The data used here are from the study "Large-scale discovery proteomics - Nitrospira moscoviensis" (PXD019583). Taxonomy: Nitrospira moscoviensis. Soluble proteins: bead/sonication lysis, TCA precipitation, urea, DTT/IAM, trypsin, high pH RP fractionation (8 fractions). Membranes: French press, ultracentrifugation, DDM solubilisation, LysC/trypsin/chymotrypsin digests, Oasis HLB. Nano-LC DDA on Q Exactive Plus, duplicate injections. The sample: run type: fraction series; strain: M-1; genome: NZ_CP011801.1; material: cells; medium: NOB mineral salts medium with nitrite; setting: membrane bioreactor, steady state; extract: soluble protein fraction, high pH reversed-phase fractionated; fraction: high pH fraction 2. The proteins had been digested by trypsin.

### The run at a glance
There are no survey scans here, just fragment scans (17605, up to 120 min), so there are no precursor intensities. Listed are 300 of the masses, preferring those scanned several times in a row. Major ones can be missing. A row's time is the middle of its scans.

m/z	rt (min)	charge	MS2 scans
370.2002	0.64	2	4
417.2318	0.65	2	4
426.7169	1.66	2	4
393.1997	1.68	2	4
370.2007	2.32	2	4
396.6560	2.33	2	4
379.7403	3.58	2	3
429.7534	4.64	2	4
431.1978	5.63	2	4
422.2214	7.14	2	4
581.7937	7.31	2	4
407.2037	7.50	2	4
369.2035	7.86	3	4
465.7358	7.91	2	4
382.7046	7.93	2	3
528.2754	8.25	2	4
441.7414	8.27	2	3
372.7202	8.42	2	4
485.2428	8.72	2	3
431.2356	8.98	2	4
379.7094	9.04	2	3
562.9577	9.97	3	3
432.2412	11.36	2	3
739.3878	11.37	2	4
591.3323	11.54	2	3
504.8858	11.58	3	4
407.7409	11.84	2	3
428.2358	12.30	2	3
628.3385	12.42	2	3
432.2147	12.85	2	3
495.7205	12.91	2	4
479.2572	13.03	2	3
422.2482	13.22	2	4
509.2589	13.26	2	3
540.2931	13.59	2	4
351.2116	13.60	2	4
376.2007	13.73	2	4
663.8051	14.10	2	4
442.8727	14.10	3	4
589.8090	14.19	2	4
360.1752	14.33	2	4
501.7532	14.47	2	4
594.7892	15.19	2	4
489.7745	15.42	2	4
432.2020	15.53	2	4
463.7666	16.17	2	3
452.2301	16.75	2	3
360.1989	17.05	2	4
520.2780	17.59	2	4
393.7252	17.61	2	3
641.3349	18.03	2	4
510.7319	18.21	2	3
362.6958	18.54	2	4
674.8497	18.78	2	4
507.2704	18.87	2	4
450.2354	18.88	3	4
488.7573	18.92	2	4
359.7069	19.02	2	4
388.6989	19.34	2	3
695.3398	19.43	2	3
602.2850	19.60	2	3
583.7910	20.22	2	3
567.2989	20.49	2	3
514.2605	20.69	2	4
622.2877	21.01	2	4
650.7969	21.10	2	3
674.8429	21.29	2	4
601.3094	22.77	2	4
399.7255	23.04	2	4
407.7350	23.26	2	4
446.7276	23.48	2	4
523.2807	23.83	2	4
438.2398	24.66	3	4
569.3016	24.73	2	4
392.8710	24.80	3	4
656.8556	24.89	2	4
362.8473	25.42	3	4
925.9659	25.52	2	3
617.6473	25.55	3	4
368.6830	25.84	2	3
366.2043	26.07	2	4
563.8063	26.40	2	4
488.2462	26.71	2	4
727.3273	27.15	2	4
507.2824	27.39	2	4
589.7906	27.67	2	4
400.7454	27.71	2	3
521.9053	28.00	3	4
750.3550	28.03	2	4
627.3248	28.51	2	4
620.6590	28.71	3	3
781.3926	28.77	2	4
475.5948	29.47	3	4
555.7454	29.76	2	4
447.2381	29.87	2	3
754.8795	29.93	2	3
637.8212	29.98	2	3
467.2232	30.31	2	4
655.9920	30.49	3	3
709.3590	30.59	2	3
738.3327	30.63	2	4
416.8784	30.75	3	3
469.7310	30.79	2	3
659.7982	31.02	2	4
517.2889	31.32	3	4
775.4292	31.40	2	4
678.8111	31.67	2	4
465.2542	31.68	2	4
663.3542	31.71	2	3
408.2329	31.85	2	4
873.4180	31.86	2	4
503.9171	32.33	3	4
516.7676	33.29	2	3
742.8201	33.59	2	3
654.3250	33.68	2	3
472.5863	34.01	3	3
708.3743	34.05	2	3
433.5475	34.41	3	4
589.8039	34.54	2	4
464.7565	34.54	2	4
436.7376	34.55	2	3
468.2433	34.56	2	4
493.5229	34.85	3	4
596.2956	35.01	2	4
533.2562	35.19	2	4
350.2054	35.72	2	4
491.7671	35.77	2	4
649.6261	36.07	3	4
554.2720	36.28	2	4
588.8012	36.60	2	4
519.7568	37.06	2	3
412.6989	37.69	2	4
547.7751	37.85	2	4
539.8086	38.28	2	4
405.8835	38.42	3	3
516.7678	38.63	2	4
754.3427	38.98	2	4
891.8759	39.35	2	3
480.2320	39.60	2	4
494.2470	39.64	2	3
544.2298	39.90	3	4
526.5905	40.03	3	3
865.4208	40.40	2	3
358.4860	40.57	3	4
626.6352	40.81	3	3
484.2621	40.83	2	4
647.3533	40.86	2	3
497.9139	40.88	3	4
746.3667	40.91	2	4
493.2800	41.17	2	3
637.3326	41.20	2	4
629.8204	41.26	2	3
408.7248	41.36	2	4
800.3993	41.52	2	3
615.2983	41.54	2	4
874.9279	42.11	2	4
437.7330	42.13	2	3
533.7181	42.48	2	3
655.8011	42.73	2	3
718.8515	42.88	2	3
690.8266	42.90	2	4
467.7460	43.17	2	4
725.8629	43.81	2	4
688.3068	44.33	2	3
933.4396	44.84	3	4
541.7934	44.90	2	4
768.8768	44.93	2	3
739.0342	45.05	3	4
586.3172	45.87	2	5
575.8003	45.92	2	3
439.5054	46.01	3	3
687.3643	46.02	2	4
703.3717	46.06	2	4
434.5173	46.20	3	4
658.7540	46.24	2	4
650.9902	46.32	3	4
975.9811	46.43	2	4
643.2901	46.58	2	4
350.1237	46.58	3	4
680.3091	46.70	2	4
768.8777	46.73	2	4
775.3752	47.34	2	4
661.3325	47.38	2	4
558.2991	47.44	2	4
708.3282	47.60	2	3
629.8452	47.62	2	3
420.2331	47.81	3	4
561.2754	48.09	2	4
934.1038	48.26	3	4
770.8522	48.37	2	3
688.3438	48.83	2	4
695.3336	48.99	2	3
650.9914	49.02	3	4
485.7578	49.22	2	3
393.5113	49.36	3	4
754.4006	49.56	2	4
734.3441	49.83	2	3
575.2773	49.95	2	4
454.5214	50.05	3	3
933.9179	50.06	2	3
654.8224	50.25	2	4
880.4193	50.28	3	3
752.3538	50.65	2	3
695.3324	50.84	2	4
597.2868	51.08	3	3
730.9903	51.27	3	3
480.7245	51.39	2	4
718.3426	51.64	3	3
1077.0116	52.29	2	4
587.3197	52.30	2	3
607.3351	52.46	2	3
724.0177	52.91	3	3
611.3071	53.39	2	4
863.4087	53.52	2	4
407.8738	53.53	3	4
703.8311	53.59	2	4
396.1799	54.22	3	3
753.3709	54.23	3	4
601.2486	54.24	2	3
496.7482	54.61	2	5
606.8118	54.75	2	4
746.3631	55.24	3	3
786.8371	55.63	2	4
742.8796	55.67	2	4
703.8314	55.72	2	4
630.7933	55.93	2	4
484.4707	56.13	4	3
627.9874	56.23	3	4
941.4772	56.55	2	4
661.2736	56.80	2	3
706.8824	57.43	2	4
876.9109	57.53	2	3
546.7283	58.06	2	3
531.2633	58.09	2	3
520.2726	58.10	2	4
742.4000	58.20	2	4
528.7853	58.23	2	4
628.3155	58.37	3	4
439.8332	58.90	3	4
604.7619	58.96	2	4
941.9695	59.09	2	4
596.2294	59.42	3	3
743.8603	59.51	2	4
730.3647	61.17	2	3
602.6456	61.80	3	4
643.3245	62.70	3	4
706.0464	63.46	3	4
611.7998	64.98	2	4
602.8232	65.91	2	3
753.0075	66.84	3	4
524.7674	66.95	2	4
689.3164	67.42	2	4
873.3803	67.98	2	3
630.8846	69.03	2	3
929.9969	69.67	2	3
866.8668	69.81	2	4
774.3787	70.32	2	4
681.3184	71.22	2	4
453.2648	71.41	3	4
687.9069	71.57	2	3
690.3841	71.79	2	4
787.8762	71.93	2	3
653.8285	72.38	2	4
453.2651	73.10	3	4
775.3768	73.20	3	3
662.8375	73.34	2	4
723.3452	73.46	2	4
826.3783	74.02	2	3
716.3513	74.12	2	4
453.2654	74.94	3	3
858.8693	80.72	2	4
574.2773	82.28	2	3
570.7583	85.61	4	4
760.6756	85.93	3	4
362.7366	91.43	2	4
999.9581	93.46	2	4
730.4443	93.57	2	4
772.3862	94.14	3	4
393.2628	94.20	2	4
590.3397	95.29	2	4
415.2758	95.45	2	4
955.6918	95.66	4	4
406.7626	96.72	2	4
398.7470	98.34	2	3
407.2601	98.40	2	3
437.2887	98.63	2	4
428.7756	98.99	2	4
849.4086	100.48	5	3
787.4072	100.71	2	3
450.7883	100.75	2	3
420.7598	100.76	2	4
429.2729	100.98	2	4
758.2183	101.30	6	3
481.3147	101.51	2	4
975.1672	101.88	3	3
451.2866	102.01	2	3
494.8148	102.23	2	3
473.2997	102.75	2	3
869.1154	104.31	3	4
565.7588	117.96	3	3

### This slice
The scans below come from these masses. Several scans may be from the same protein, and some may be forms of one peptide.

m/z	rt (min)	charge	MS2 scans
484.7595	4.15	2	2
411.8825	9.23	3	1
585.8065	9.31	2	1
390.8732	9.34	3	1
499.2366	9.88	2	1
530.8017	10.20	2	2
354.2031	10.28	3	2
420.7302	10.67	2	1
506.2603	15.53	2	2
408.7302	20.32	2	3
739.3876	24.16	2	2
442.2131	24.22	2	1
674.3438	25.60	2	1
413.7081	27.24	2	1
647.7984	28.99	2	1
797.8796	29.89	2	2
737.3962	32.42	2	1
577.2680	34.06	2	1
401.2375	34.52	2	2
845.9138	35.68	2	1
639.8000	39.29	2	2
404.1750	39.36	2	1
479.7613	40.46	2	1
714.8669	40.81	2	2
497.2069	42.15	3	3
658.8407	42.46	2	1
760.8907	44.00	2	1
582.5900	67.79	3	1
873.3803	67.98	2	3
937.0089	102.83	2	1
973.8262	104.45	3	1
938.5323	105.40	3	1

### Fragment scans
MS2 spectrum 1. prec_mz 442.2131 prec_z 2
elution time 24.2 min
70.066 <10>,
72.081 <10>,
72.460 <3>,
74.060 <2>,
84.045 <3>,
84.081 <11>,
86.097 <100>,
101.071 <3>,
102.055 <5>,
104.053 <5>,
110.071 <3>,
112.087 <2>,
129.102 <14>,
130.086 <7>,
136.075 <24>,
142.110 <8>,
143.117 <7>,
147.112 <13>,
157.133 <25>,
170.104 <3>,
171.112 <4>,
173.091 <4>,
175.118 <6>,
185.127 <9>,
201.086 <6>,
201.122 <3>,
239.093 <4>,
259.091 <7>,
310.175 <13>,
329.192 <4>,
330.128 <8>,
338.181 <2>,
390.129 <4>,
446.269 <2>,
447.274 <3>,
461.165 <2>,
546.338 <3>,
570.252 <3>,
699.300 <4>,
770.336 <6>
Proposed sequence: LAEEMYK
ID confidence: confident, 99%
Other possibilities: none found
From: Chaperone protein DnaK (dnaK, A0A0K2GDF1)
Identified fragments: Imm-L/I at 86.097, a2 at 157.133, Imm-Y at 136.075, y1-18 at 129.102, y2 at 310.175, y1 at 147.112, Imm-K-17 at 84.081, b2 at 185.127, int AEE at 330.128, y1-17 at 130.086, int EE at 259.091, int AE at 201.086, y6 at 770.336, Imm-E at 102.055, Imm-M at 104.053, y5 at 699.300, int EEM at 390.129, int AE-28 at 173.091, y4 at 570.252, Imm-E-18 at 84.045, int AEEM at 461.165

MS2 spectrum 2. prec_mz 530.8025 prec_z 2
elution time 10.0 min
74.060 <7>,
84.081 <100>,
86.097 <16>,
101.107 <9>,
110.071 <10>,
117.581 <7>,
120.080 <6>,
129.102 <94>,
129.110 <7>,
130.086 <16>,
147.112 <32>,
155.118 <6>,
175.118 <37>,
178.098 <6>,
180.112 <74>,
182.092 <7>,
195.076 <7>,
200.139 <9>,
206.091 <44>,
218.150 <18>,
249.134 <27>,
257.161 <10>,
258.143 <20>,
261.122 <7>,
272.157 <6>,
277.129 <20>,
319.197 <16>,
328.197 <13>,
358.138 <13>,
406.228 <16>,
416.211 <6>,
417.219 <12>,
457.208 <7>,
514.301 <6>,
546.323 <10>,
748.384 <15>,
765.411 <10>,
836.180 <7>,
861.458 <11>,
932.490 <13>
Proposed sequence: KALSDAGVTAK
ID confidence: confident, 99%
Other possibilities: none found
From: Chaperone protein DnaK (dnaK, A0A0K2GDF1)
Identified fragments: Imm-K-17 at 84.081, y1-18 at 129.102, y1 at 147.112, b5^2 at 258.143, y2 at 218.150, y3 at 319.197, y1-17 at 130.086, Imm-L/I at 86.097, y8 at 748.384, y9 at 861.458, y6 at 546.323, b2 at 200.139, a1 at 101.107, Imm-T at 74.060

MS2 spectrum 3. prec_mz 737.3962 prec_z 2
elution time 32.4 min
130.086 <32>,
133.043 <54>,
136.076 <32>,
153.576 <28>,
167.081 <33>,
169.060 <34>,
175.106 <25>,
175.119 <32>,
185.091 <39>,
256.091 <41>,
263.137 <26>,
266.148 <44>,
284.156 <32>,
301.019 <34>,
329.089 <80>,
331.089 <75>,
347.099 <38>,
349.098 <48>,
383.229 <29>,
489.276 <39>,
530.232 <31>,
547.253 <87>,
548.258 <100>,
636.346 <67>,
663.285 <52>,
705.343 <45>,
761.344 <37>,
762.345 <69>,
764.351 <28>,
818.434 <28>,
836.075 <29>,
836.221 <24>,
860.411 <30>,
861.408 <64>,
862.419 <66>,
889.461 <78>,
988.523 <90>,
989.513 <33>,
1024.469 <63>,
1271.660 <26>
Proposed sequence: TTPSVVAITDKGER
ID confidence: confident, 99%
Other possibilities: none found
From: Chaperone protein DnaK (dnaK, A0A0K2GDF1)
Identified fragments: y9 at 988.523, y8 at 889.461, y12^2 at 636.346, y6 at 705.343, int PSV-18 at 266.148, y4 at 489.276, b2-18 at 185.091, int PSV at 284.156, y1 at 175.119, y7 at 818.434, y12 at 1271.660, a2 at 175.106

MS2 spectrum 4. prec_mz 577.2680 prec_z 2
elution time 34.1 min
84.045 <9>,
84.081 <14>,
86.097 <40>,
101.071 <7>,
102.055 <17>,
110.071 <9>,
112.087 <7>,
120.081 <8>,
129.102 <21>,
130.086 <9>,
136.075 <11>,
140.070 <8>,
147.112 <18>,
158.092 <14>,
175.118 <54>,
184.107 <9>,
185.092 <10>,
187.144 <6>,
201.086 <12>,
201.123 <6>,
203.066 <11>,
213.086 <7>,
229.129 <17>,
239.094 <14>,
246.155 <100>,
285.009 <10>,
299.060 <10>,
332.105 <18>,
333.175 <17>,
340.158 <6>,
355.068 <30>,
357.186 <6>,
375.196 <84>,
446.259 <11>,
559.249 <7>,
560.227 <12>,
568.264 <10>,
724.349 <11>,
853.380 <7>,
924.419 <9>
Proposed sequence: QTAEDYLGEK
ID confidence: confident, 99%
Other possibilities: none found
From: Chaperone protein DnaK (dnaK, A0A0K2GDF1)
Identified fragments: Imm-L/I at 86.097, y1-18 at 129.102, y1 at 147.112, Imm-E at 102.055, y3 at 333.175, Imm-K-17 at 84.081, y4 at 446.259, Imm-Y at 136.075, y6 at 724.349, parent-18^2 at 568.264, y1-17 at 130.086, y8 at 924.419, Imm-E-18 at 84.045, y7 at 853.380, b2-17 at 213.086, a1 at 101.071

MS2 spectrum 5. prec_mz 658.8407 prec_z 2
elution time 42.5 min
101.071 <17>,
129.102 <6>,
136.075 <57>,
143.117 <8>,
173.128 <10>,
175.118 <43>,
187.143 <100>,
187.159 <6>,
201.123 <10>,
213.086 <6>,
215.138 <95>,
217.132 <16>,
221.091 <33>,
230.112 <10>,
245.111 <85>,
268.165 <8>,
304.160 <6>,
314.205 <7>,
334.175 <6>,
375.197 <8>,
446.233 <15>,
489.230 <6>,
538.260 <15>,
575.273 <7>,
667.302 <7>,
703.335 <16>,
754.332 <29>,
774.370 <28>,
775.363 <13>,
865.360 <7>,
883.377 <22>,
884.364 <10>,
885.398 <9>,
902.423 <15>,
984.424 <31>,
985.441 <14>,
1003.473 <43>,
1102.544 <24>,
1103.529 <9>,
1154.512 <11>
Proposed sequence: TLVTQAQEAAER
ID confidence: confident, 99%
Other possibilities: none found
From: Small metal-binding protein (NITMOv2_0135, A0A0K2G6L8)
Identified fragments: a2 at 187.143, b2 at 215.138, y9 at 1003.473, y1 at 175.118, y7 at 774.370, y10 at 1102.544, Imm-Q at 101.071, y6 at 703.335, y4 at 446.233, y8 at 902.423, int VT at 201.123, int VT-28 at 173.128, int TQ at 230.112, y8-17 at 885.398, y3 at 375.197, y5 at 575.273, b3 at 314.205, y2 at 304.160
Probable second peptide in the scan: YGLTESEAYER (2+, m/z 659.30): b2 at 221.091, b3 at 334.175, y4 at 538.260, y5 at 667.302, y6 at 754.332, y7 at 883.377, y8 at 984.424

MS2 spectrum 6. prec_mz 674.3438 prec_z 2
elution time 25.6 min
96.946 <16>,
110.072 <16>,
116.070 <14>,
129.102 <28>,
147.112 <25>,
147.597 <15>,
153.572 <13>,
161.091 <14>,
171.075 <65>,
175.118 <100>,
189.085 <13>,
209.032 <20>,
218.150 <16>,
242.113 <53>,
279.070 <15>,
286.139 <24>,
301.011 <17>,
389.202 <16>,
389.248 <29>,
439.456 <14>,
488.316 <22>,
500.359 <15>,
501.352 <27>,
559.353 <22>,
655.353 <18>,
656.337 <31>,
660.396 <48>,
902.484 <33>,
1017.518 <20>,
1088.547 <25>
Proposed sequence: STAADNQTAVTIR
ID confidence: confident, 99%
Other possibilities: none found
From: Chaperone protein DnaK (dnaK, A0A0K2GDF1)
Identified fragments: y1 at 175.118, b2-18 at 171.075, b3-18 at 242.113, y6 at 660.396, y3 at 389.248, y4 at 488.316, y5 at 559.353, y9 at 1017.518, a2 at 161.091, b2 at 189.085

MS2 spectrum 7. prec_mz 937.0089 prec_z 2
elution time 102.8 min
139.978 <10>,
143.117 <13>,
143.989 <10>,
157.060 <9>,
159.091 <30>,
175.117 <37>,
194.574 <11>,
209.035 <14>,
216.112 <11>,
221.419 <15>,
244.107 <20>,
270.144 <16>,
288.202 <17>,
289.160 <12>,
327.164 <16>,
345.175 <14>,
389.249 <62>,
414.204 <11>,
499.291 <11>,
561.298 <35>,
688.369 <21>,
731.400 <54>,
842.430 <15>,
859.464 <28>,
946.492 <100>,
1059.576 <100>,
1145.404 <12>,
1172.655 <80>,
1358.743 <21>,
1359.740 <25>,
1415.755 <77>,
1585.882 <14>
Proposed sequence: SSIGLGWLLSQGIGDTLR
ID confidence: confident, 99%
Other possibilities: none found
From: 4-hydroxy-3-methylbut-2-en-1-yl diphosphate synthase (flavodoxin) (ispG, A0A0K2G879)
Identified fragments: y10 at 1059.576, y9 at 946.492, y11 at 1172.655, y13 at 1415.755, y3 at 389.249, y7 at 731.400, y1 at 175.117, y5 at 561.298, Imm-W at 159.091, y8 at 859.464, y12 13C at 1359.740, y12 at 1358.743, int GW at 244.107, y2 at 288.202, b3-18 at 270.144, b4-18 at 327.164, y8-17 at 842.430, b4 at 345.175, y15 at 1585.882, int GW-28 at 216.112, b2-18 at 157.060

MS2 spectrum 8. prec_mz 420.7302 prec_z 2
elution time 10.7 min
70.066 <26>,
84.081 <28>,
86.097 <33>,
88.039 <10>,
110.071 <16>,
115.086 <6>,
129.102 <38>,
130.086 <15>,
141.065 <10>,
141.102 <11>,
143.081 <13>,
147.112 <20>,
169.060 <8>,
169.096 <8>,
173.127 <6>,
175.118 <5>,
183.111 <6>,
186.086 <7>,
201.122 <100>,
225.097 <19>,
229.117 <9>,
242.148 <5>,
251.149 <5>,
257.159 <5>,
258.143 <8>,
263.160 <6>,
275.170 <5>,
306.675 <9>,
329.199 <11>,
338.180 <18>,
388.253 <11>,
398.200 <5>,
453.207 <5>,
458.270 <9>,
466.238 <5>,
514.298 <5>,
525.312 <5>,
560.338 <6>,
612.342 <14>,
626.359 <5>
Proposed sequence: DLSHLQK
ID confidence: confident, 99%
Other possibilities: none found
From: Putative Cell division protein DivIVA (NITMOv2_0633, A0A0K2G888)
Identified fragments: a2 at 201.122, y1-18 at 129.102, Imm-L/I at 86.097, Imm-K-17 at 84.081, y1 at 147.112, int SH at 225.097, int LSH at 338.180, Imm-H at 110.071, y1-17 at 130.086, y5 at 612.342, y3 at 388.253, a1 at 88.039, b2 at 229.117, y5^2 at 306.675, y2-17 at 258.143, y4^2 at 263.160, int HL at 251.149, y2 at 275.170, y4 at 525.312, int SHLQ at 466.238, int LQ at 242.148, b4 at 453.207, y2-18 at 257.159

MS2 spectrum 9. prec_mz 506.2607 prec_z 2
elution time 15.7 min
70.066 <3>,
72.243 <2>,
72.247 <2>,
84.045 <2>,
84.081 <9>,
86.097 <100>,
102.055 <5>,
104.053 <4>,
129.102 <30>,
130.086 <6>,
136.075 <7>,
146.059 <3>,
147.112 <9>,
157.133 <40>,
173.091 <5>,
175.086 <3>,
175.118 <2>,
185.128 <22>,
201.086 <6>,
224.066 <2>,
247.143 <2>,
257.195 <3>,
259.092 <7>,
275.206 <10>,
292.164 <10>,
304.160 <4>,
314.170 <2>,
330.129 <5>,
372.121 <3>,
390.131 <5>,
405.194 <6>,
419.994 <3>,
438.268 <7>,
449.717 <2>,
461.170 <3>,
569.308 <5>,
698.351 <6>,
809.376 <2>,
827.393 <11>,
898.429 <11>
Against scan 1, this peptide measures about 128.10 Da heavier. Recurring here: scan 1's b2 and y1. Shifted by that mass: that scan's y2 to 438.268 (y3 here), y4 to 698.351 (y5 here), y5 to 827.393 (y6 here), y6 to 898.429 (y7 here).
Proposed sequence: LAEEMYKK
ID confidence: confident, 99%
Other possibilities: none found
From: Chaperone protein DnaK (dnaK, A0A0K2GDF1)
Identified fragments: Imm-L/I at 86.097, a2 at 157.133, y1-18 at 129.102, b2 at 185.128, y7 at 898.429, y6 at 827.393, int YK at 292.164, y2 at 275.206, y1 at 147.112, Imm-K-17 at 84.081, y3 at 438.268, int EE at 259.092, Imm-Y at 136.075, y5 at 698.351, y1-17 at 130.086, int AE at 201.086, y6-18^2 at 405.194, Imm-E at 102.055, y4 at 569.308, int EEM at 390.131, int AEE at 330.129, int AE-28 at 173.091, Imm-M at 104.053, int EEM-18 at 372.121, int AEEM at 461.170, y2-18 at 257.195, Imm-E-18 at 84.045, y6-18 at 809.376, y7^2 at 449.717, b3 at 314.170

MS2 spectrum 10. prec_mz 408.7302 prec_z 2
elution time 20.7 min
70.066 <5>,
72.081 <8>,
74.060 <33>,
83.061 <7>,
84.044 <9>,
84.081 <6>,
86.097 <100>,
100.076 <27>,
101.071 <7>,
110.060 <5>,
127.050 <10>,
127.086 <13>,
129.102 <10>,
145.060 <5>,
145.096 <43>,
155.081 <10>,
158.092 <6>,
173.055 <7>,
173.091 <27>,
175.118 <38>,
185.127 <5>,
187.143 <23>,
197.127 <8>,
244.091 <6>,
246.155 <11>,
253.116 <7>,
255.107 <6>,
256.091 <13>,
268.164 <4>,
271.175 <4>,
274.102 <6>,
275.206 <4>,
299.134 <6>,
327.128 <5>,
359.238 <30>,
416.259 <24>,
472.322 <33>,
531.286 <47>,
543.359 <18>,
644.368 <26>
Proposed sequence: ATIDQIR
ID confidence: fairly confident, 85%
Other possibilities: none of these, doubtful, 15%
From: 4-hydroxy-3-methylbut-2-en-1-yl diphosphate synthase (flavodoxin) (ispG, A0A0K2G879)
Identified fragments: Imm-L/I at 86.097, y4 at 531.286, a2 at 145.096, y1 at 175.118, Imm-T at 74.060, b2 at 173.091, y5 at 644.368, y3 at 416.259, b2-18 at 155.081, Imm-Q-17 at 84.044, Imm-Q at 101.071, y1-17 at 158.092, int DQ at 244.091, y2-17 at 271.175, b3-18 at 268.164
Probable second peptide in the scan: GDTAILAR (2+, m/z 408.73): b2 at 173.055, y2 at 246.155, b3 at 274.102, y3 at 359.238, y4 at 472.322, y5 at 543.359

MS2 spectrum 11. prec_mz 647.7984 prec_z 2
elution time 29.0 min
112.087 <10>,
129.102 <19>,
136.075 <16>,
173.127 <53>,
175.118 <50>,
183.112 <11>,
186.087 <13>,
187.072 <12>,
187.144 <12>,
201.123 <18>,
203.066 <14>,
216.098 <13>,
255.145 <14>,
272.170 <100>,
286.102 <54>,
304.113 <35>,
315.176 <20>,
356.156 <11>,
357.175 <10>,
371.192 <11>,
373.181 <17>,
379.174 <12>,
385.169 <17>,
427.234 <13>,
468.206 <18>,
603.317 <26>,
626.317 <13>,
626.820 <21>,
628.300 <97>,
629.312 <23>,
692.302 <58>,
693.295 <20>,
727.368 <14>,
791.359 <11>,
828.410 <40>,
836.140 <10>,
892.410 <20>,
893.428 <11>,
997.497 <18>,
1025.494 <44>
Proposed sequence: SDTVTVPTDGM[Oxidation]R
ID confidence: confident, 99%
Other possibilities: none found
From: L-allo-threonine aldolase (ltaA, A0A0K2GAZ3)
Identified fragments: y6-64 at 628.300, y6 at 692.302, b3-18 at 286.102, y1 at 175.118, b3 at 304.113, y8 at 892.410, y3-64 at 315.176, b4-18 at 385.169, b2 at 203.066, y7-64 at 727.368, y3 at 379.174, y7 at 791.359, Imm-R-17 at 112.087

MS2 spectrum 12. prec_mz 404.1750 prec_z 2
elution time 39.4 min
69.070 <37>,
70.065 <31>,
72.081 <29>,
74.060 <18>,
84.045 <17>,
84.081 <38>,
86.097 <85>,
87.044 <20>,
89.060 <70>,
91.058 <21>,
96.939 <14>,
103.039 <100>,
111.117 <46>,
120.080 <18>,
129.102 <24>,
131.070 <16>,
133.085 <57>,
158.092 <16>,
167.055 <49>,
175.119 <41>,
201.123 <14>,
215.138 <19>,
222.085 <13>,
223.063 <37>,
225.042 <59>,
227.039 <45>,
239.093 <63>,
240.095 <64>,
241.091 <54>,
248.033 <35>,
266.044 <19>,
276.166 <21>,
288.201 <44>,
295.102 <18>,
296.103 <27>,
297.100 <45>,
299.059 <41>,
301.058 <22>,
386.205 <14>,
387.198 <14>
Proposed sequence: no peptide assigned

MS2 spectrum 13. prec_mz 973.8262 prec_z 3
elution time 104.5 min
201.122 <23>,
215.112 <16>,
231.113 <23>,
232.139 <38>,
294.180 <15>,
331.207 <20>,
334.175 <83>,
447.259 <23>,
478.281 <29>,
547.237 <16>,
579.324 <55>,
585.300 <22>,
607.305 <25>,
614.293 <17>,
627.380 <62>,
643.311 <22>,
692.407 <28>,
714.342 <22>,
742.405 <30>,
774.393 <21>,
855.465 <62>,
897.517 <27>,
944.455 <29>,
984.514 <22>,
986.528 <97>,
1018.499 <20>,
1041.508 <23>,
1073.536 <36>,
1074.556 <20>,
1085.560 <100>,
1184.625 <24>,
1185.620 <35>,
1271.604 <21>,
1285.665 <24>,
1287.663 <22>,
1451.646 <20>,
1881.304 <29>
Proposed sequence: IGYLPETPPVYQEFTVTEYLTFVGR
ID confidence: confident, 99%
Other possibilities: none found
From: ABC-type transport system, ATPase component (NITMOv2_1175, A0A0K2G9F7)
Identified fragments: y9 at 1085.560, b3 at 334.175, y7 at 855.465, y5 at 579.324, y2 at 232.139, y18^2 at 1073.536, y4 at 478.281, y6 at 692.407, y11 at 1285.665, y10 at 1184.625, b4 at 447.259, int TV at 201.122, int PPVYQ at 585.300, y8 at 984.514, int PPVYQE at 714.342, b7 at 774.393, y3 at 331.207, y2-17 at 215.112, int PPV at 294.180

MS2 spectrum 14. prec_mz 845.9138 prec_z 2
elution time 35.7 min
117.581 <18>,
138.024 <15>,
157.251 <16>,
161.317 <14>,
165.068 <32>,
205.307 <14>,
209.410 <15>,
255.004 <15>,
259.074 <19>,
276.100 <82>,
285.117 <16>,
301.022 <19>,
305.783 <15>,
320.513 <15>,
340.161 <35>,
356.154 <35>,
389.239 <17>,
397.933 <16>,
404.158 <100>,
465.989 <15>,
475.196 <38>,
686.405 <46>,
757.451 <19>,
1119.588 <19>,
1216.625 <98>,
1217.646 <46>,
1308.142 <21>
Proposed sequence: M[Oxidation]QQAPSTSSAPTVLEK
ID confidence: fairly confident, 90%
Other possibilities: none found
From: Putative Quinol-cytochrome c reductase, cytochrome b subunit (NITMOv2_0735, A0A0K2G872)
Identified fragments: b3 at 404.158, b2 at 276.100, y6 at 686.405, b4 at 475.196, b3-64 at 340.161, y11 at 1119.588, y7 at 757.451, b2-17 at 259.074, y3 at 389.239

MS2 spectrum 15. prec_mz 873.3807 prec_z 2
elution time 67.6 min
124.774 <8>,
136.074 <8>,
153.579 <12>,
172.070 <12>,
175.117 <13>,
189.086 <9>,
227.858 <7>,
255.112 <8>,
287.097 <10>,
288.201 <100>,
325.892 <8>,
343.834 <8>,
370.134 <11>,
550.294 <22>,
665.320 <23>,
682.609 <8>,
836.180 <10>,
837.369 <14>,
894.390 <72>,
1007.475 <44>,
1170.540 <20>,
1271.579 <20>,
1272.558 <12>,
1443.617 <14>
Proposed sequence: STNGDTYLGGDDFDLR
ID confidence: confident, 99%
Other possibilities: none found
From: Chaperone protein DnaK (dnaK, A0A0K2GDF1)
Identified fragments: y2 at 288.201, y8 at 894.390, y9 at 1007.475, y5 at 665.320, y4 at 550.294, y10 at 1170.540, y11 at 1271.579, y13 at 1443.617, y7 at 837.369, y1 at 175.117, int NG at 172.070, int NGD at 287.097, b2 at 189.086, Imm-Y at 136.074

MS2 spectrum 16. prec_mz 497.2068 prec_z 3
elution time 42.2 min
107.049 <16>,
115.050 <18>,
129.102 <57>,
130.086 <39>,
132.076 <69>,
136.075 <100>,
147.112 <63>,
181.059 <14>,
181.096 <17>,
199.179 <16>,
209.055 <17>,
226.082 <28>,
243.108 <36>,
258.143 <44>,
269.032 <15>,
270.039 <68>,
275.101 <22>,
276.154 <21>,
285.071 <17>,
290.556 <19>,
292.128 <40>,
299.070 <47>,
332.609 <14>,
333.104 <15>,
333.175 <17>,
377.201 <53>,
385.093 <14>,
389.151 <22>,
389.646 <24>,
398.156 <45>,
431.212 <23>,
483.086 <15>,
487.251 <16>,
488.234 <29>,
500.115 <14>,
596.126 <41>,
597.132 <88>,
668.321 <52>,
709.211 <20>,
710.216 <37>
Proposed sequence: NQADNLIYQTEK with an iron(III) ion in place of three protons (+52.911 Da); the site is not settled
ID confidence: fairly confident, 90%
Other possibilities: none found
From: Chaperone protein DnaK (dnaK, A0A0K2GDF1)
Identified fragments: Imm-Y at 136.075, y1 at 147.112, y1-18 at 129.102, y3 at 377.201, y5 at 668.321, y2-18 at 258.143, b5 at 596.126, int YQ at 292.128, y1-17 at 130.086, b2 at 243.108, y4-17 at 488.234, b2-17 at 226.082, y2 at 276.154, b6 at 709.211, y4-18 at 487.251

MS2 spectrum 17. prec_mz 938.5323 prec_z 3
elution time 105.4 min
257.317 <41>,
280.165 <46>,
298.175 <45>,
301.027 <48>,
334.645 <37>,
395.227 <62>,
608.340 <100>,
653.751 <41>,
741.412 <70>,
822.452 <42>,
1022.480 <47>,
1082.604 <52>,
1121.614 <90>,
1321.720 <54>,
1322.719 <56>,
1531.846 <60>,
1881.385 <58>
Proposed sequence: GEVKDVLLLDVTPLSLGIETLGGVFTK
ID confidence: fairly confident, 90%
Other possibilities: none found
From: Chaperone protein DnaK (dnaK, A0A0K2GDF1)
Identified fragments: y6 at 608.340, y11 at 1121.614, b7 at 741.412, y3 at 395.227, y15 at 1531.846, y13 13C at 1322.719, y13 at 1321.720, b10 at 1082.604, int VTP-18 at 280.165, int VTP at 298.175

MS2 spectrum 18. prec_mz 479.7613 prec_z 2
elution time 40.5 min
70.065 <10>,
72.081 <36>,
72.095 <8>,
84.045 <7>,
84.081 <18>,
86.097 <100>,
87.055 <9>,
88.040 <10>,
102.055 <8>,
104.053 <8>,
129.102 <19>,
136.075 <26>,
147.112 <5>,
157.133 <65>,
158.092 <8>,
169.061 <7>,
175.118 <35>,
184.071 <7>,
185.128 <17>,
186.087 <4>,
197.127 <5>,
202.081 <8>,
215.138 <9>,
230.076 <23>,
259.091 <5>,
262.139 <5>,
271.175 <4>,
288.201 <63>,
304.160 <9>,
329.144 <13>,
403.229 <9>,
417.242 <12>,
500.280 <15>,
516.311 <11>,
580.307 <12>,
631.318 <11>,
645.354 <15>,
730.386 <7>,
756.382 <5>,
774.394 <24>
Proposed sequence: ALEELVER
ID confidence: confident, 99%
Other possibilities: none found
From: asparagine synthase (glutamine-hydrolyzing) (NITMOv2_3390, A0A0K2GGN6)
Identified fragments: Imm-L/I at 86.097, a2 at 157.133, Imm-V at 72.081, y1 at 175.118, y6 at 774.394, b2 at 185.128, y5 at 645.354, y4 at 516.311, y3 at 403.229, y2 at 304.160, Imm-E at 102.055, y1-17 at 158.092, Imm-E-18 at 84.045, y6-18 at 756.382, int EE at 259.091
Probable second peptide in the scan: NDVMPDLR (2+, m/z 480.23): b2 at 230.076, y2 at 288.201, b3 at 329.144, y4 at 500.280, y5 at 631.318, y6 at 730.386

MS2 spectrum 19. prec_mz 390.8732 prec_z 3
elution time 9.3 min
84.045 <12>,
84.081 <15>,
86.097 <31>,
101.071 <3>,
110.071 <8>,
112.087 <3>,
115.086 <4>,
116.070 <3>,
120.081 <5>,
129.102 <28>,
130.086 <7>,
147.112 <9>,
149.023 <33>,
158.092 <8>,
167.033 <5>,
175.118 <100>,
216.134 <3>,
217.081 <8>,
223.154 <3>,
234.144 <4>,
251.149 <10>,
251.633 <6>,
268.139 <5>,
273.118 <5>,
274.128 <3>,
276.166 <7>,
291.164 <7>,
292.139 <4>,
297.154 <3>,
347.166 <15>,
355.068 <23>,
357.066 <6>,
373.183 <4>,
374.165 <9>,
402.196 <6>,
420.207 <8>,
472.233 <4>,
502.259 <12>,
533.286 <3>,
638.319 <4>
Proposed sequence: IHTSQAIEGSK
ID confidence: confident, 99%
Other possibilities: none found
From: Small metal-binding protein (NITMOv2_0135, A0A0K2G6L8)
Identified fragments: Imm-L/I at 86.097, y1-18 at 129.102, Imm-K-17 at 84.081, Imm-E-18 at 84.045, b2 at 251.149, y1 at 147.112, Imm-H at 110.071, y4 at 420.207, y1-17 at 130.086, y3 at 291.164, y4-18 at 402.196, y2 at 234.144, b6 at 638.319, Imm-Q at 101.071, y5 at 533.286, y2-18 at 216.134, a2 at 223.154

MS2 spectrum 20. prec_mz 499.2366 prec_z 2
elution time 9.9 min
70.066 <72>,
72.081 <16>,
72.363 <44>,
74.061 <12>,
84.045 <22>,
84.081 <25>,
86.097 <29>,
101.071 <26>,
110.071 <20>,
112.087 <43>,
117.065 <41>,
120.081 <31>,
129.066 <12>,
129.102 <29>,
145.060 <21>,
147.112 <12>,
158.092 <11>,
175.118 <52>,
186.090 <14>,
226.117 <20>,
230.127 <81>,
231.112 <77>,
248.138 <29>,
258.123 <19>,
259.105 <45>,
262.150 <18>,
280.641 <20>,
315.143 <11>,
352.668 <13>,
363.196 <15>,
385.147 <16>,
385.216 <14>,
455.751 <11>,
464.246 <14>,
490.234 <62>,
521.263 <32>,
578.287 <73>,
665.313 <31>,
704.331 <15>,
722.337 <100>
Proposed sequence: QFGSGGTTSR
ID confidence: confident, 99%
Other possibilities: none found
From: Oxygen sensor histidine kinase NreB (NITMOv2_2759, A0A0K2GE79)
Identified fragments: y8 at 722.337, y6 at 578.287, parent-18^2 at 490.234, y1 at 175.118, b2-17 at 259.105, Imm-R-17 at 112.087, int GS-28 at 117.065, y5 at 521.263, Imm-F at 120.081, y7 at 665.313, a2 at 248.138, a1 at 101.071, Imm-Q-17 at 84.045, int GS at 145.060, y6-18^2 at 280.641, b2-18 at 258.123, y2 at 262.150, y8-18 at 704.331, y3 at 363.196, y4 at 464.246, y8-18^2 at 352.668, Imm-T at 74.061, b3-18 at 315.143, y1-17 at 158.092

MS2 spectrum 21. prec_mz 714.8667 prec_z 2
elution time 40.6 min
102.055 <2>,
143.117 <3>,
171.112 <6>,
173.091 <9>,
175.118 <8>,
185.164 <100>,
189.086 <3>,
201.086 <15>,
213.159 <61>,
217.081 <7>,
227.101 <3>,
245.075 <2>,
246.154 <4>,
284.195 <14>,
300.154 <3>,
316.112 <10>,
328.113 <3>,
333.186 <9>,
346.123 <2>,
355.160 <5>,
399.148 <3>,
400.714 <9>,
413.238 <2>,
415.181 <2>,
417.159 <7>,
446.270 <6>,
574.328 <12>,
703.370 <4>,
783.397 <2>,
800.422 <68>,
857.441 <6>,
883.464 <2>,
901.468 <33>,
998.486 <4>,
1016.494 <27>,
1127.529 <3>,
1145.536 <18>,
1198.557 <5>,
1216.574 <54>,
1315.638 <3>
Proposed sequence: IVAEDTPEQLSAR
ID confidence: confident, 99%
Other possibilities: none found
From: ABC-type transport system, ATPase component (NITMOv2_1175, A0A0K2G9F7)
Identified fragments: a2 at 185.164, y7 at 800.422, b2 at 213.159, y11 at 1216.574, y8 at 901.468, y9 at 1016.494, y10 at 1145.536, int AE at 201.086, b3 at 284.195, y5 at 574.328, int AED at 316.112, y3 at 333.186, y7^2 at 400.714, int AE-28 at 173.091, y1 at 175.118, int DT at 217.081, int AEDT at 417.159, y4 at 446.270, int VA at 171.112, y11-18 at 1198.557, int PEQ at 355.160, y2 at 246.154, y9-18 at 998.486, y6 at 703.370, y10-18 at 1127.529, int VA-28 at 143.117, int VAE at 300.154, int PE at 227.101, int DT-28 at 189.086, y12 at 1315.638, int EDT-18 at 328.113, y7-17 at 783.397, Imm-E at 102.055, int VAED at 415.181, int ED at 245.075, int EDT at 346.123, b4 at 413.238, y8-18 at 883.464

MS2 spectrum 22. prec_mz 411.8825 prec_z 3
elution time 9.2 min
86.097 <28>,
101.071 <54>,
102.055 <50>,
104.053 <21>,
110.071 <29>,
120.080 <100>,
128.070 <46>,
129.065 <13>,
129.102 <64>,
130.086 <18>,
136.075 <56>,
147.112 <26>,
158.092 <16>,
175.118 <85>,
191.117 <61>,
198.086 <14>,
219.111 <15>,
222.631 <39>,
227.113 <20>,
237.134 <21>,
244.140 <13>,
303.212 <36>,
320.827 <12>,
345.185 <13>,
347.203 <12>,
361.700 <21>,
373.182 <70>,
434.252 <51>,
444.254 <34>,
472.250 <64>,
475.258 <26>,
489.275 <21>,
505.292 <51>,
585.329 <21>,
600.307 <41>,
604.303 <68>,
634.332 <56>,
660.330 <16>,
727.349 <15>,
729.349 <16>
Proposed sequence: SREVQEAMKR
ID confidence: confident, 99%
Other possibilities: none found
From: Chaperone protein DnaK (dnaK, A0A0K2GDF1)
Identified fragments: y1 at 175.118, b3 at 373.182, b4 at 472.250, y5 at 634.332, Imm-Q at 101.071, y3 at 434.252, y4 at 505.292, Imm-E at 102.055, b5 at 600.307, y2 at 303.212, a4 at 444.254, Imm-M at 104.053, b2-17 at 227.113, y1-17 at 158.092, b6 at 729.349, b2 at 244.140, a3 at 345.185

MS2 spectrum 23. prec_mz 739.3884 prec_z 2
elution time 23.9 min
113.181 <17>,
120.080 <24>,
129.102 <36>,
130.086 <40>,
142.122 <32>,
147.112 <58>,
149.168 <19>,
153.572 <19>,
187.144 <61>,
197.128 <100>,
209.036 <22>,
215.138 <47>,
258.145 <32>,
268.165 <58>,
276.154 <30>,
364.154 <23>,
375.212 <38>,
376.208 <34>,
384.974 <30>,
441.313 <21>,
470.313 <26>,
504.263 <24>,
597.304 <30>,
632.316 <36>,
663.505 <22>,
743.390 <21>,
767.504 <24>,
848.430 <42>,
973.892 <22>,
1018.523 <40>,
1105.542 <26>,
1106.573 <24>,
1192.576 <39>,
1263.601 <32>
Proposed sequence: ITASSGLSKEEVEK
ID confidence: fairly confident, 90%
Other possibilities: none found
From: Chaperone protein DnaK (dnaK, A0A0K2GDF1)
Identified fragments: b2-18 at 197.128, a2 at 187.144, y1 at 147.112, b3-18 at 268.165, b2 at 215.138, y7 at 848.430, y1-17 at 130.086, y9 at 1018.523, y12^2 at 632.316, y1-18 at 129.102, y2-18 at 258.145, y2 at 276.154, y4 at 504.263, y6-18 at 743.390

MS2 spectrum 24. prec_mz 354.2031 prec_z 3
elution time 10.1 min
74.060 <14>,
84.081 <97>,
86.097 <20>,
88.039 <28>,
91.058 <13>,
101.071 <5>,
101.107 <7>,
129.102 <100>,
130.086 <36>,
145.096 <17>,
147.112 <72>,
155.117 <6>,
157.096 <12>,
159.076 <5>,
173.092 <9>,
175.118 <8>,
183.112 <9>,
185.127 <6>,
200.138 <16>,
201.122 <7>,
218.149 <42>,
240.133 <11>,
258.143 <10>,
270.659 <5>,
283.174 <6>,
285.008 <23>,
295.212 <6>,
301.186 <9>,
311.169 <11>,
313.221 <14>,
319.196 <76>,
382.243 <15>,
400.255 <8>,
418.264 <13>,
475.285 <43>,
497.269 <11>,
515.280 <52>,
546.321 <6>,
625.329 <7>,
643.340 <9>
The same neutral mass as scan 2, at another charge and at about the same time. Shared peaks include that scan's b2, b5^2, y1, y2, y3 and y6.
Proposed sequence: KALSDAGVTAK
ID confidence: confident, 99%
Other possibilities: none found
From: Chaperone protein DnaK (dnaK, A0A0K2GDF1)
Identified fragments: y1-18 at 129.102, Imm-K-17 at 84.081, y3 at 319.196, y1 at 147.112, b5 at 515.280, y5 at 475.285, y2 at 218.149, y1-17 at 130.086, Imm-D at 88.039, Imm-L/I at 86.097, int TA-28 at 145.096, b2 at 200.138, b4-18 at 382.243, y1^2 at 74.060, b3 at 313.221, y4 at 418.264, int GV at 157.096, b5-18 at 497.269, b5^2 at 258.143, y3-18 at 301.186, b2-17 at 183.112, int TA at 173.092, b7 at 643.340, b4 at 400.255, b7-18 at 625.329, a1 at 101.107, y2-17 at 201.122, int AL at 185.127, y6 at 546.321, b3-18 at 295.212

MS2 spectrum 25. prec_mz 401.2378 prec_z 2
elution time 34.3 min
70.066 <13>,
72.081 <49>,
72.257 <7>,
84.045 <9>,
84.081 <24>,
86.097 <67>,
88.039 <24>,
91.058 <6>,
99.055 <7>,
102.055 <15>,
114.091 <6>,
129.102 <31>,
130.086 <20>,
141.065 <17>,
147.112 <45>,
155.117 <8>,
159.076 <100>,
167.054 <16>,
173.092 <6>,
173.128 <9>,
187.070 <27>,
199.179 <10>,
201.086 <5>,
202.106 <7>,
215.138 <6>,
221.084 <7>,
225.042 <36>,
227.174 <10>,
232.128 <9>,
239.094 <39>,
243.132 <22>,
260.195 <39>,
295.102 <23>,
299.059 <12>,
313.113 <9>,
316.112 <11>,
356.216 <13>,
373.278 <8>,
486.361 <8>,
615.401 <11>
Proposed sequence: DAELIIK
ID confidence: confident, 99%
Other possibilities: none found
From: Putative Cell division protein DivIVA (NITMOv2_0633, A0A0K2G888)
Identified fragments: a2 at 159.076, Imm-L/I at 86.097, y1 at 147.112, y2 at 260.195, y1-18 at 129.102, b2 at 187.070, a1 at 88.039, Imm-K-17 at 84.081, int EL at 243.132, y1-17 at 130.086, Imm-E at 102.055, int ELI at 356.216, b3 at 316.112, y5 at 615.401, int LI at 227.174, int LI-28 at 199.179, Imm-E-18 at 84.045, y4 at 486.361, y3 at 373.278, int EL-28 at 215.138, int AE-28 at 173.092, int AE at 201.086

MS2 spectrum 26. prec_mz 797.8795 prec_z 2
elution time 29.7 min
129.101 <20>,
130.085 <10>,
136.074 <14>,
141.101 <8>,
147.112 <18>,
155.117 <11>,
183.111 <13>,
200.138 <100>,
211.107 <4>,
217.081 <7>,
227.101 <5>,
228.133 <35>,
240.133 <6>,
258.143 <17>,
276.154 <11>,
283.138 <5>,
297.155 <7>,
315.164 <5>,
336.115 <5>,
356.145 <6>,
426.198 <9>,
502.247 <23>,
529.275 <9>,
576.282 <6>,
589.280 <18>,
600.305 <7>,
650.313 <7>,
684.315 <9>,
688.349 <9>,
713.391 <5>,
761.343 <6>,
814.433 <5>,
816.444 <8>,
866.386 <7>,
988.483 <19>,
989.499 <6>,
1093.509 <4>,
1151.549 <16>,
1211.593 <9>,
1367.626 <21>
Proposed sequence: NISEYGDKVSPEEK
ID confidence: confident, 99%
Other possibilities: none found
From: Chaperone protein DnaK (dnaK, A0A0K2GDF1)
Identified fragments: a2 at 200.138, b2 at 228.133, y4 at 502.247, y12 at 1367.626, y1-18 at 129.101, y9 at 988.483, y1 at 147.112, y5 at 589.280, y2-18 at 258.143, y10 at 1151.549, Imm-Y at 136.074, y2 at 276.154, y1-17 at 130.085, b4-18 at 426.198, y12^2 at 684.315, y6 at 688.349, y7 at 816.444, int SE at 217.081, b3-18 at 297.155, int PEE at 356.145, y10^2 at 576.282, int PE at 227.101, b3 at 315.164, int YGD at 336.115, b2-17 at 211.107, b10 at 1093.509

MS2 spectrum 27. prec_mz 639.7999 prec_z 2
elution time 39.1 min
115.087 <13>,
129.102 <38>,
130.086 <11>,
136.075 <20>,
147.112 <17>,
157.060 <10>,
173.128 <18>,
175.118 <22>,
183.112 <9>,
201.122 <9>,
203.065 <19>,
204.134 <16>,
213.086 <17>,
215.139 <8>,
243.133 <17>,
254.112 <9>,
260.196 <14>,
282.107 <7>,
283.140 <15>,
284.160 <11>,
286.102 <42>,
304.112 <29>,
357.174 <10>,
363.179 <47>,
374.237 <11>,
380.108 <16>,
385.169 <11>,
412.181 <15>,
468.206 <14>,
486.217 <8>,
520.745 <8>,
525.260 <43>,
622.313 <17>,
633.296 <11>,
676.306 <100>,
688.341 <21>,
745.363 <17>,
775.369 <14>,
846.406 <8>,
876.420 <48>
Against scan 11, this peptide measures about 16.00 Da lighter. Shared peaks include scan 11's b2, b3 and y1. Moved by the same mass: scan 11's y3 to 363.179, y6 to 676.306, y7 to 775.369, y8 to 876.420.
Proposed sequence: SDTVTVPTDGMR
ID confidence: confident, 99%
Other possibilities: none found
From: L-allo-threonine aldolase (ltaA, A0A0K2GAZ3)
Identified fragments: y6 at 676.306, y8 at 876.420, y3 at 363.179, b3-18 at 286.102, b3 at 304.112, y1 at 175.118, b2 at 203.065, int TV-28 at 173.128, y7 at 775.369, b4-18 at 385.169, int TV-18 at 183.112, int TV at 201.122, b5-18 at 486.217

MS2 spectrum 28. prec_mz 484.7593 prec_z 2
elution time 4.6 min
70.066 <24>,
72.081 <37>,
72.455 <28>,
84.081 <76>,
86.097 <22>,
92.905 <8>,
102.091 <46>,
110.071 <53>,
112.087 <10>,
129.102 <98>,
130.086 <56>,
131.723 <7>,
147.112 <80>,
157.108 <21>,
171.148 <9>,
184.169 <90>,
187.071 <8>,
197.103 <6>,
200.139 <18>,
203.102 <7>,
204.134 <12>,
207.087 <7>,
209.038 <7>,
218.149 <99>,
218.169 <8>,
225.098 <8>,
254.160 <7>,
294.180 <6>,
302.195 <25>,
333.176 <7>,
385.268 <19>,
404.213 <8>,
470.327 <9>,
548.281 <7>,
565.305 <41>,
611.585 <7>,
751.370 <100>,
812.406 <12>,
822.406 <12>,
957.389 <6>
Proposed sequence: RPPVDADAK
ID confidence: confident, 99%
Other possibilities: none found
From: ABC-type transport system, ATPase component (NITMOv2_1175, A0A0K2G9F7)
Identified fragments: b7 at 751.370, y2 at 218.149, y1-18 at 129.102, y1 at 147.112, Imm-K-17 at 84.081, y1-17 at 130.086, b5 at 565.305, Imm-V at 72.081, Imm-P at 70.066, y2-18 at 200.139, b8 at 822.406, y8 at 812.406, Imm-R-17 at 112.087, y4 at 404.213, int DA at 187.071, b5-17 at 548.281, y3 at 333.176, b2 at 254.160, int PPV at 294.180

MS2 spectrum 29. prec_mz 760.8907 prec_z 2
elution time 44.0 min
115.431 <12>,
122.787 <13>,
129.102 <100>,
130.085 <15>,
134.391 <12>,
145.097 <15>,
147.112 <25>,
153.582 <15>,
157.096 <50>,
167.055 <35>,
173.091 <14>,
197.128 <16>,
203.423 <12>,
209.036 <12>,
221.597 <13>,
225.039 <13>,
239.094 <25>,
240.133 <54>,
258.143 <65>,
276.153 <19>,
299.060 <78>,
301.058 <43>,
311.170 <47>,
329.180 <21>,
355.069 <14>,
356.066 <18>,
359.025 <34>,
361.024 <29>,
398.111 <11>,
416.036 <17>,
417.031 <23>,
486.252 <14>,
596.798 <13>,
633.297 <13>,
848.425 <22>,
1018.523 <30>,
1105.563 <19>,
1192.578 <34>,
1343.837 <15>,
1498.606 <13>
Against scan 23, the neutral mass is about 43.00 Da heavier. Recurring here: scan 23's y1, y2, y7 and y9. Moved by the same mass: that scan's b2 to 258.143.
Proposed sequence: [Carbamyl]-ITASSGLSKEEVEK
ID confidence: fairly confident, 90%
Other possibilities: none found
From: Chaperone protein DnaK (dnaK, A0A0K2GDF1)
Identified fragments: a1 at 129.102, b2 at 258.143, b2-18 at 240.133, b1 at 157.096, b3-18 at 311.170, y11 at 1192.578, y9 at 1018.523, y1 at 147.112, y7 at 848.425, b3 at 329.180, y10 at 1105.563, y2 at 276.153, int TA-28 at 145.097, y1-17 at 130.085, int TA at 173.091, y4-18 at 486.252, y5 at 633.297, y11^2 at 596.798

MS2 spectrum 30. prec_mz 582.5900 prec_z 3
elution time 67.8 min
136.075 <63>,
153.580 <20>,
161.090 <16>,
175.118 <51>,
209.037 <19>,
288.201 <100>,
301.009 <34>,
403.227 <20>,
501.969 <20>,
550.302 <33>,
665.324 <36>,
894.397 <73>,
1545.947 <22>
Same neutral mass as scan 15, in a different charge state and at about the same time. Recurring here: that scan's y1, y2, y4, y5 and y8.
Proposed sequence: STNGDTYLGGDDFDLR
ID confidence: fairly confident, 90%
Other possibilities: none found
From: Chaperone protein DnaK (dnaK, A0A0K2GDF1)
Identified fragments: y2 at 288.201, y8 at 894.397, Imm-Y at 136.075, y1 at 175.118, y5 at 665.324, y4 at 550.302, y3 at 403.227, a2 at 161.090

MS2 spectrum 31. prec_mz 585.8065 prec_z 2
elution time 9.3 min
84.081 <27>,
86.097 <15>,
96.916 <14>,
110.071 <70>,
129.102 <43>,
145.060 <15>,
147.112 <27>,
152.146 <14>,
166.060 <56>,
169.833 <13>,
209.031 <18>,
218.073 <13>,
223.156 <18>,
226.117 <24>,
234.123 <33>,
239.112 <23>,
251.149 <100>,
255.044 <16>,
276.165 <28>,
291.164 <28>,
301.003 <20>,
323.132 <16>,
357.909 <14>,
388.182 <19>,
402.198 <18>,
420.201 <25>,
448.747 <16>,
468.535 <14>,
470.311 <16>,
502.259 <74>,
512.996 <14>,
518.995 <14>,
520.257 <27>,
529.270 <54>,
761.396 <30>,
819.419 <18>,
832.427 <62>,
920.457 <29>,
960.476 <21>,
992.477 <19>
Same neutral mass as scan 19, at another charge and at about the same time. The peaks in common include that scan's b2, y1, y3 and y4.
Proposed sequence: IHTSQAIEGSK
ID confidence: confident, 99%
Other possibilities: none found
From: Small metal-binding protein (NITMOv2_0135, A0A0K2G6L8)
Identified fragments: b2 at 251.149, Imm-H at 110.071, y10^2 at 529.270, y1-18 at 129.102, y9 at 920.457, y3 at 291.164, Imm-K-17 at 84.081, y10-18^2 at 520.257, y1 at 147.112, y4 at 420.201, int TSQA at 388.182, y4-18 at 402.198, y8 at 819.419, a2 at 223.156, Imm-L/I at 86.097

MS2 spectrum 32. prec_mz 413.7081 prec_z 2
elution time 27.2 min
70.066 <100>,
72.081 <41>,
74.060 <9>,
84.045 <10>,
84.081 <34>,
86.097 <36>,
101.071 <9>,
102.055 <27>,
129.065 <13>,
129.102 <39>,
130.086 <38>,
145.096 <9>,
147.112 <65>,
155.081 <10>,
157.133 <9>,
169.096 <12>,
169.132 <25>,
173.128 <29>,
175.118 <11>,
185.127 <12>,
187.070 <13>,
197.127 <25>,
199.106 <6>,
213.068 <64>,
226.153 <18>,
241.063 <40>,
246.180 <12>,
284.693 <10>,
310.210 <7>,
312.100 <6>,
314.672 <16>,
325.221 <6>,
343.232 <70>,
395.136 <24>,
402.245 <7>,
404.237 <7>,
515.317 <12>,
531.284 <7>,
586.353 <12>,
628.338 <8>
Proposed sequence: unidentified

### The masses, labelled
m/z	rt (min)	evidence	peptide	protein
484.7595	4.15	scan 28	RPPVDADAK	ABC-type transport system, ATPase component (A0A0K2G9F7)
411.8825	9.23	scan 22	SREVQEAMKR	dnaK
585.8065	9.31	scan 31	IHTSQAIEGSK	Small metal-binding protein (A0A0K2G6L8)
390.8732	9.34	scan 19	IHTSQAIEGSK	Small metal-binding protein (A0A0K2G6L8)
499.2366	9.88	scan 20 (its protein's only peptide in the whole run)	QFGSGGTTSR	Oxygen sensor histidine kinase NreB (A0A0K2GE79) (rests on one peptide)
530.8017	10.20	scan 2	KALSDAGVTAK	dnaK
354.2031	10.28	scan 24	KALSDAGVTAK	dnaK
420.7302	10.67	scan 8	DLSHLQK	Putative Cell division protein DivIVA (A0A0K2G888)
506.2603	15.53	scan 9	LAEEMYKK	dnaK
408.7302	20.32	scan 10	ATIDQIR	ispG
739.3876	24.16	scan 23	ITASSGLSKEEVEK	dnaK
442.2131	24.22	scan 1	LAEEMYK	dnaK
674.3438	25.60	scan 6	STAADNQTAVTIR	dnaK
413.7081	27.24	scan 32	not assigned	-
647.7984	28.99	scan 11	SDTVTVPTDGM[Oxidation]R	ltaA
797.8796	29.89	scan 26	NISEYGDKVSPEEK	dnaK
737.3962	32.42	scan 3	TTPSVVAITDKGER	dnaK
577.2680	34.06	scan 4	QTAEDYLGEK	dnaK
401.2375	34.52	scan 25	DAELIIK	Putative Cell division protein DivIVA (A0A0K2G888)
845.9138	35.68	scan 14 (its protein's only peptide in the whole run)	M[Oxidation]QQAPSTSSAPTVLEK	Putative Quinol-cytochrome c reductase, cytochrome b subunit (A0A0K2G872) (rests on one peptide)
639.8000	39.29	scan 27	SDTVTVPTDGMR	ltaA
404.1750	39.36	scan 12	not assigned	-
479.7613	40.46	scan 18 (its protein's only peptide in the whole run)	ALEELVER	asparagine synthase (glutamine-hydrolyzing) (A0A0K2GGN6) (rests on one peptide)
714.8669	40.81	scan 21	IVAEDTPEQLSAR	ABC-type transport system, ATPase component (A0A0K2G9F7)
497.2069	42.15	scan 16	NQADNLIYQTEK with an iron(III) ion in place of three protons (+52.911 Da); the site is not settled	dnaK
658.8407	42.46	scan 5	TLVTQAQEAAER	Small metal-binding protein (A0A0K2G6L8)
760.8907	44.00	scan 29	[Carbamyl]-ITASSGLSKEEVEK	dnaK
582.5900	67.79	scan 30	STNGDTYLGGDDFDLR	dnaK
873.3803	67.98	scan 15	STNGDTYLGGDDFDLR	dnaK
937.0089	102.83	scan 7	SSIGLGWLLSQGIGDTLR	ispG
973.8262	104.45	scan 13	IGYLPETPPVYQEFTVTEYLTFVGR	ABC-type transport system, ATPase component (A0A0K2G9F7)
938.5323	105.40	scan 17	GEVKDVLLLDVTPLSLGIETLGGVFTK	dnaK

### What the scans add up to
- Scans 1, 2, 3, 4, 6, 9, 15, 16, 17, 22, 23, 24, 26, 29 and 30: 12 peptides of Chaperone protein DnaK (dnaK, A0A0K2GDF1). These scans cover residues 35-48, 79-88, 125-134, 215-230, 317-327, 379-405, 422-434, 496-509, 532-557 and 593-600 of its 639 residues.
- Scans 5, 19 and 31: 2 peptides of Small metal-binding protein (NITMOv2_0135, A0A0K2G6L8). These scans cover residues 82-93 and 108-118 of its 122 residues.
- Scans 7 and 10: 2 peptides of 4-hydroxy-3-methylbut-2-en-1-yl diphosphate synthase (flavodoxin) (ispG, A0A0K2G879). These scans cover residues 39-45 and 215-232 of its 394 residues.
- Scans 8 and 25: 2 peptides of Putative Cell division protein DivIVA (NITMOv2_0633, A0A0K2G888). These scans cover residues 92-98 and 121-127 of its 174 residues.
- Scans 13, 21 and 28: 3 peptides of ABC-type transport system, ATPase component (NITMOv2_1175, A0A0K2G9F7). These scans cover residues 76-100, 209-221 and 234-242 of its 331 residues.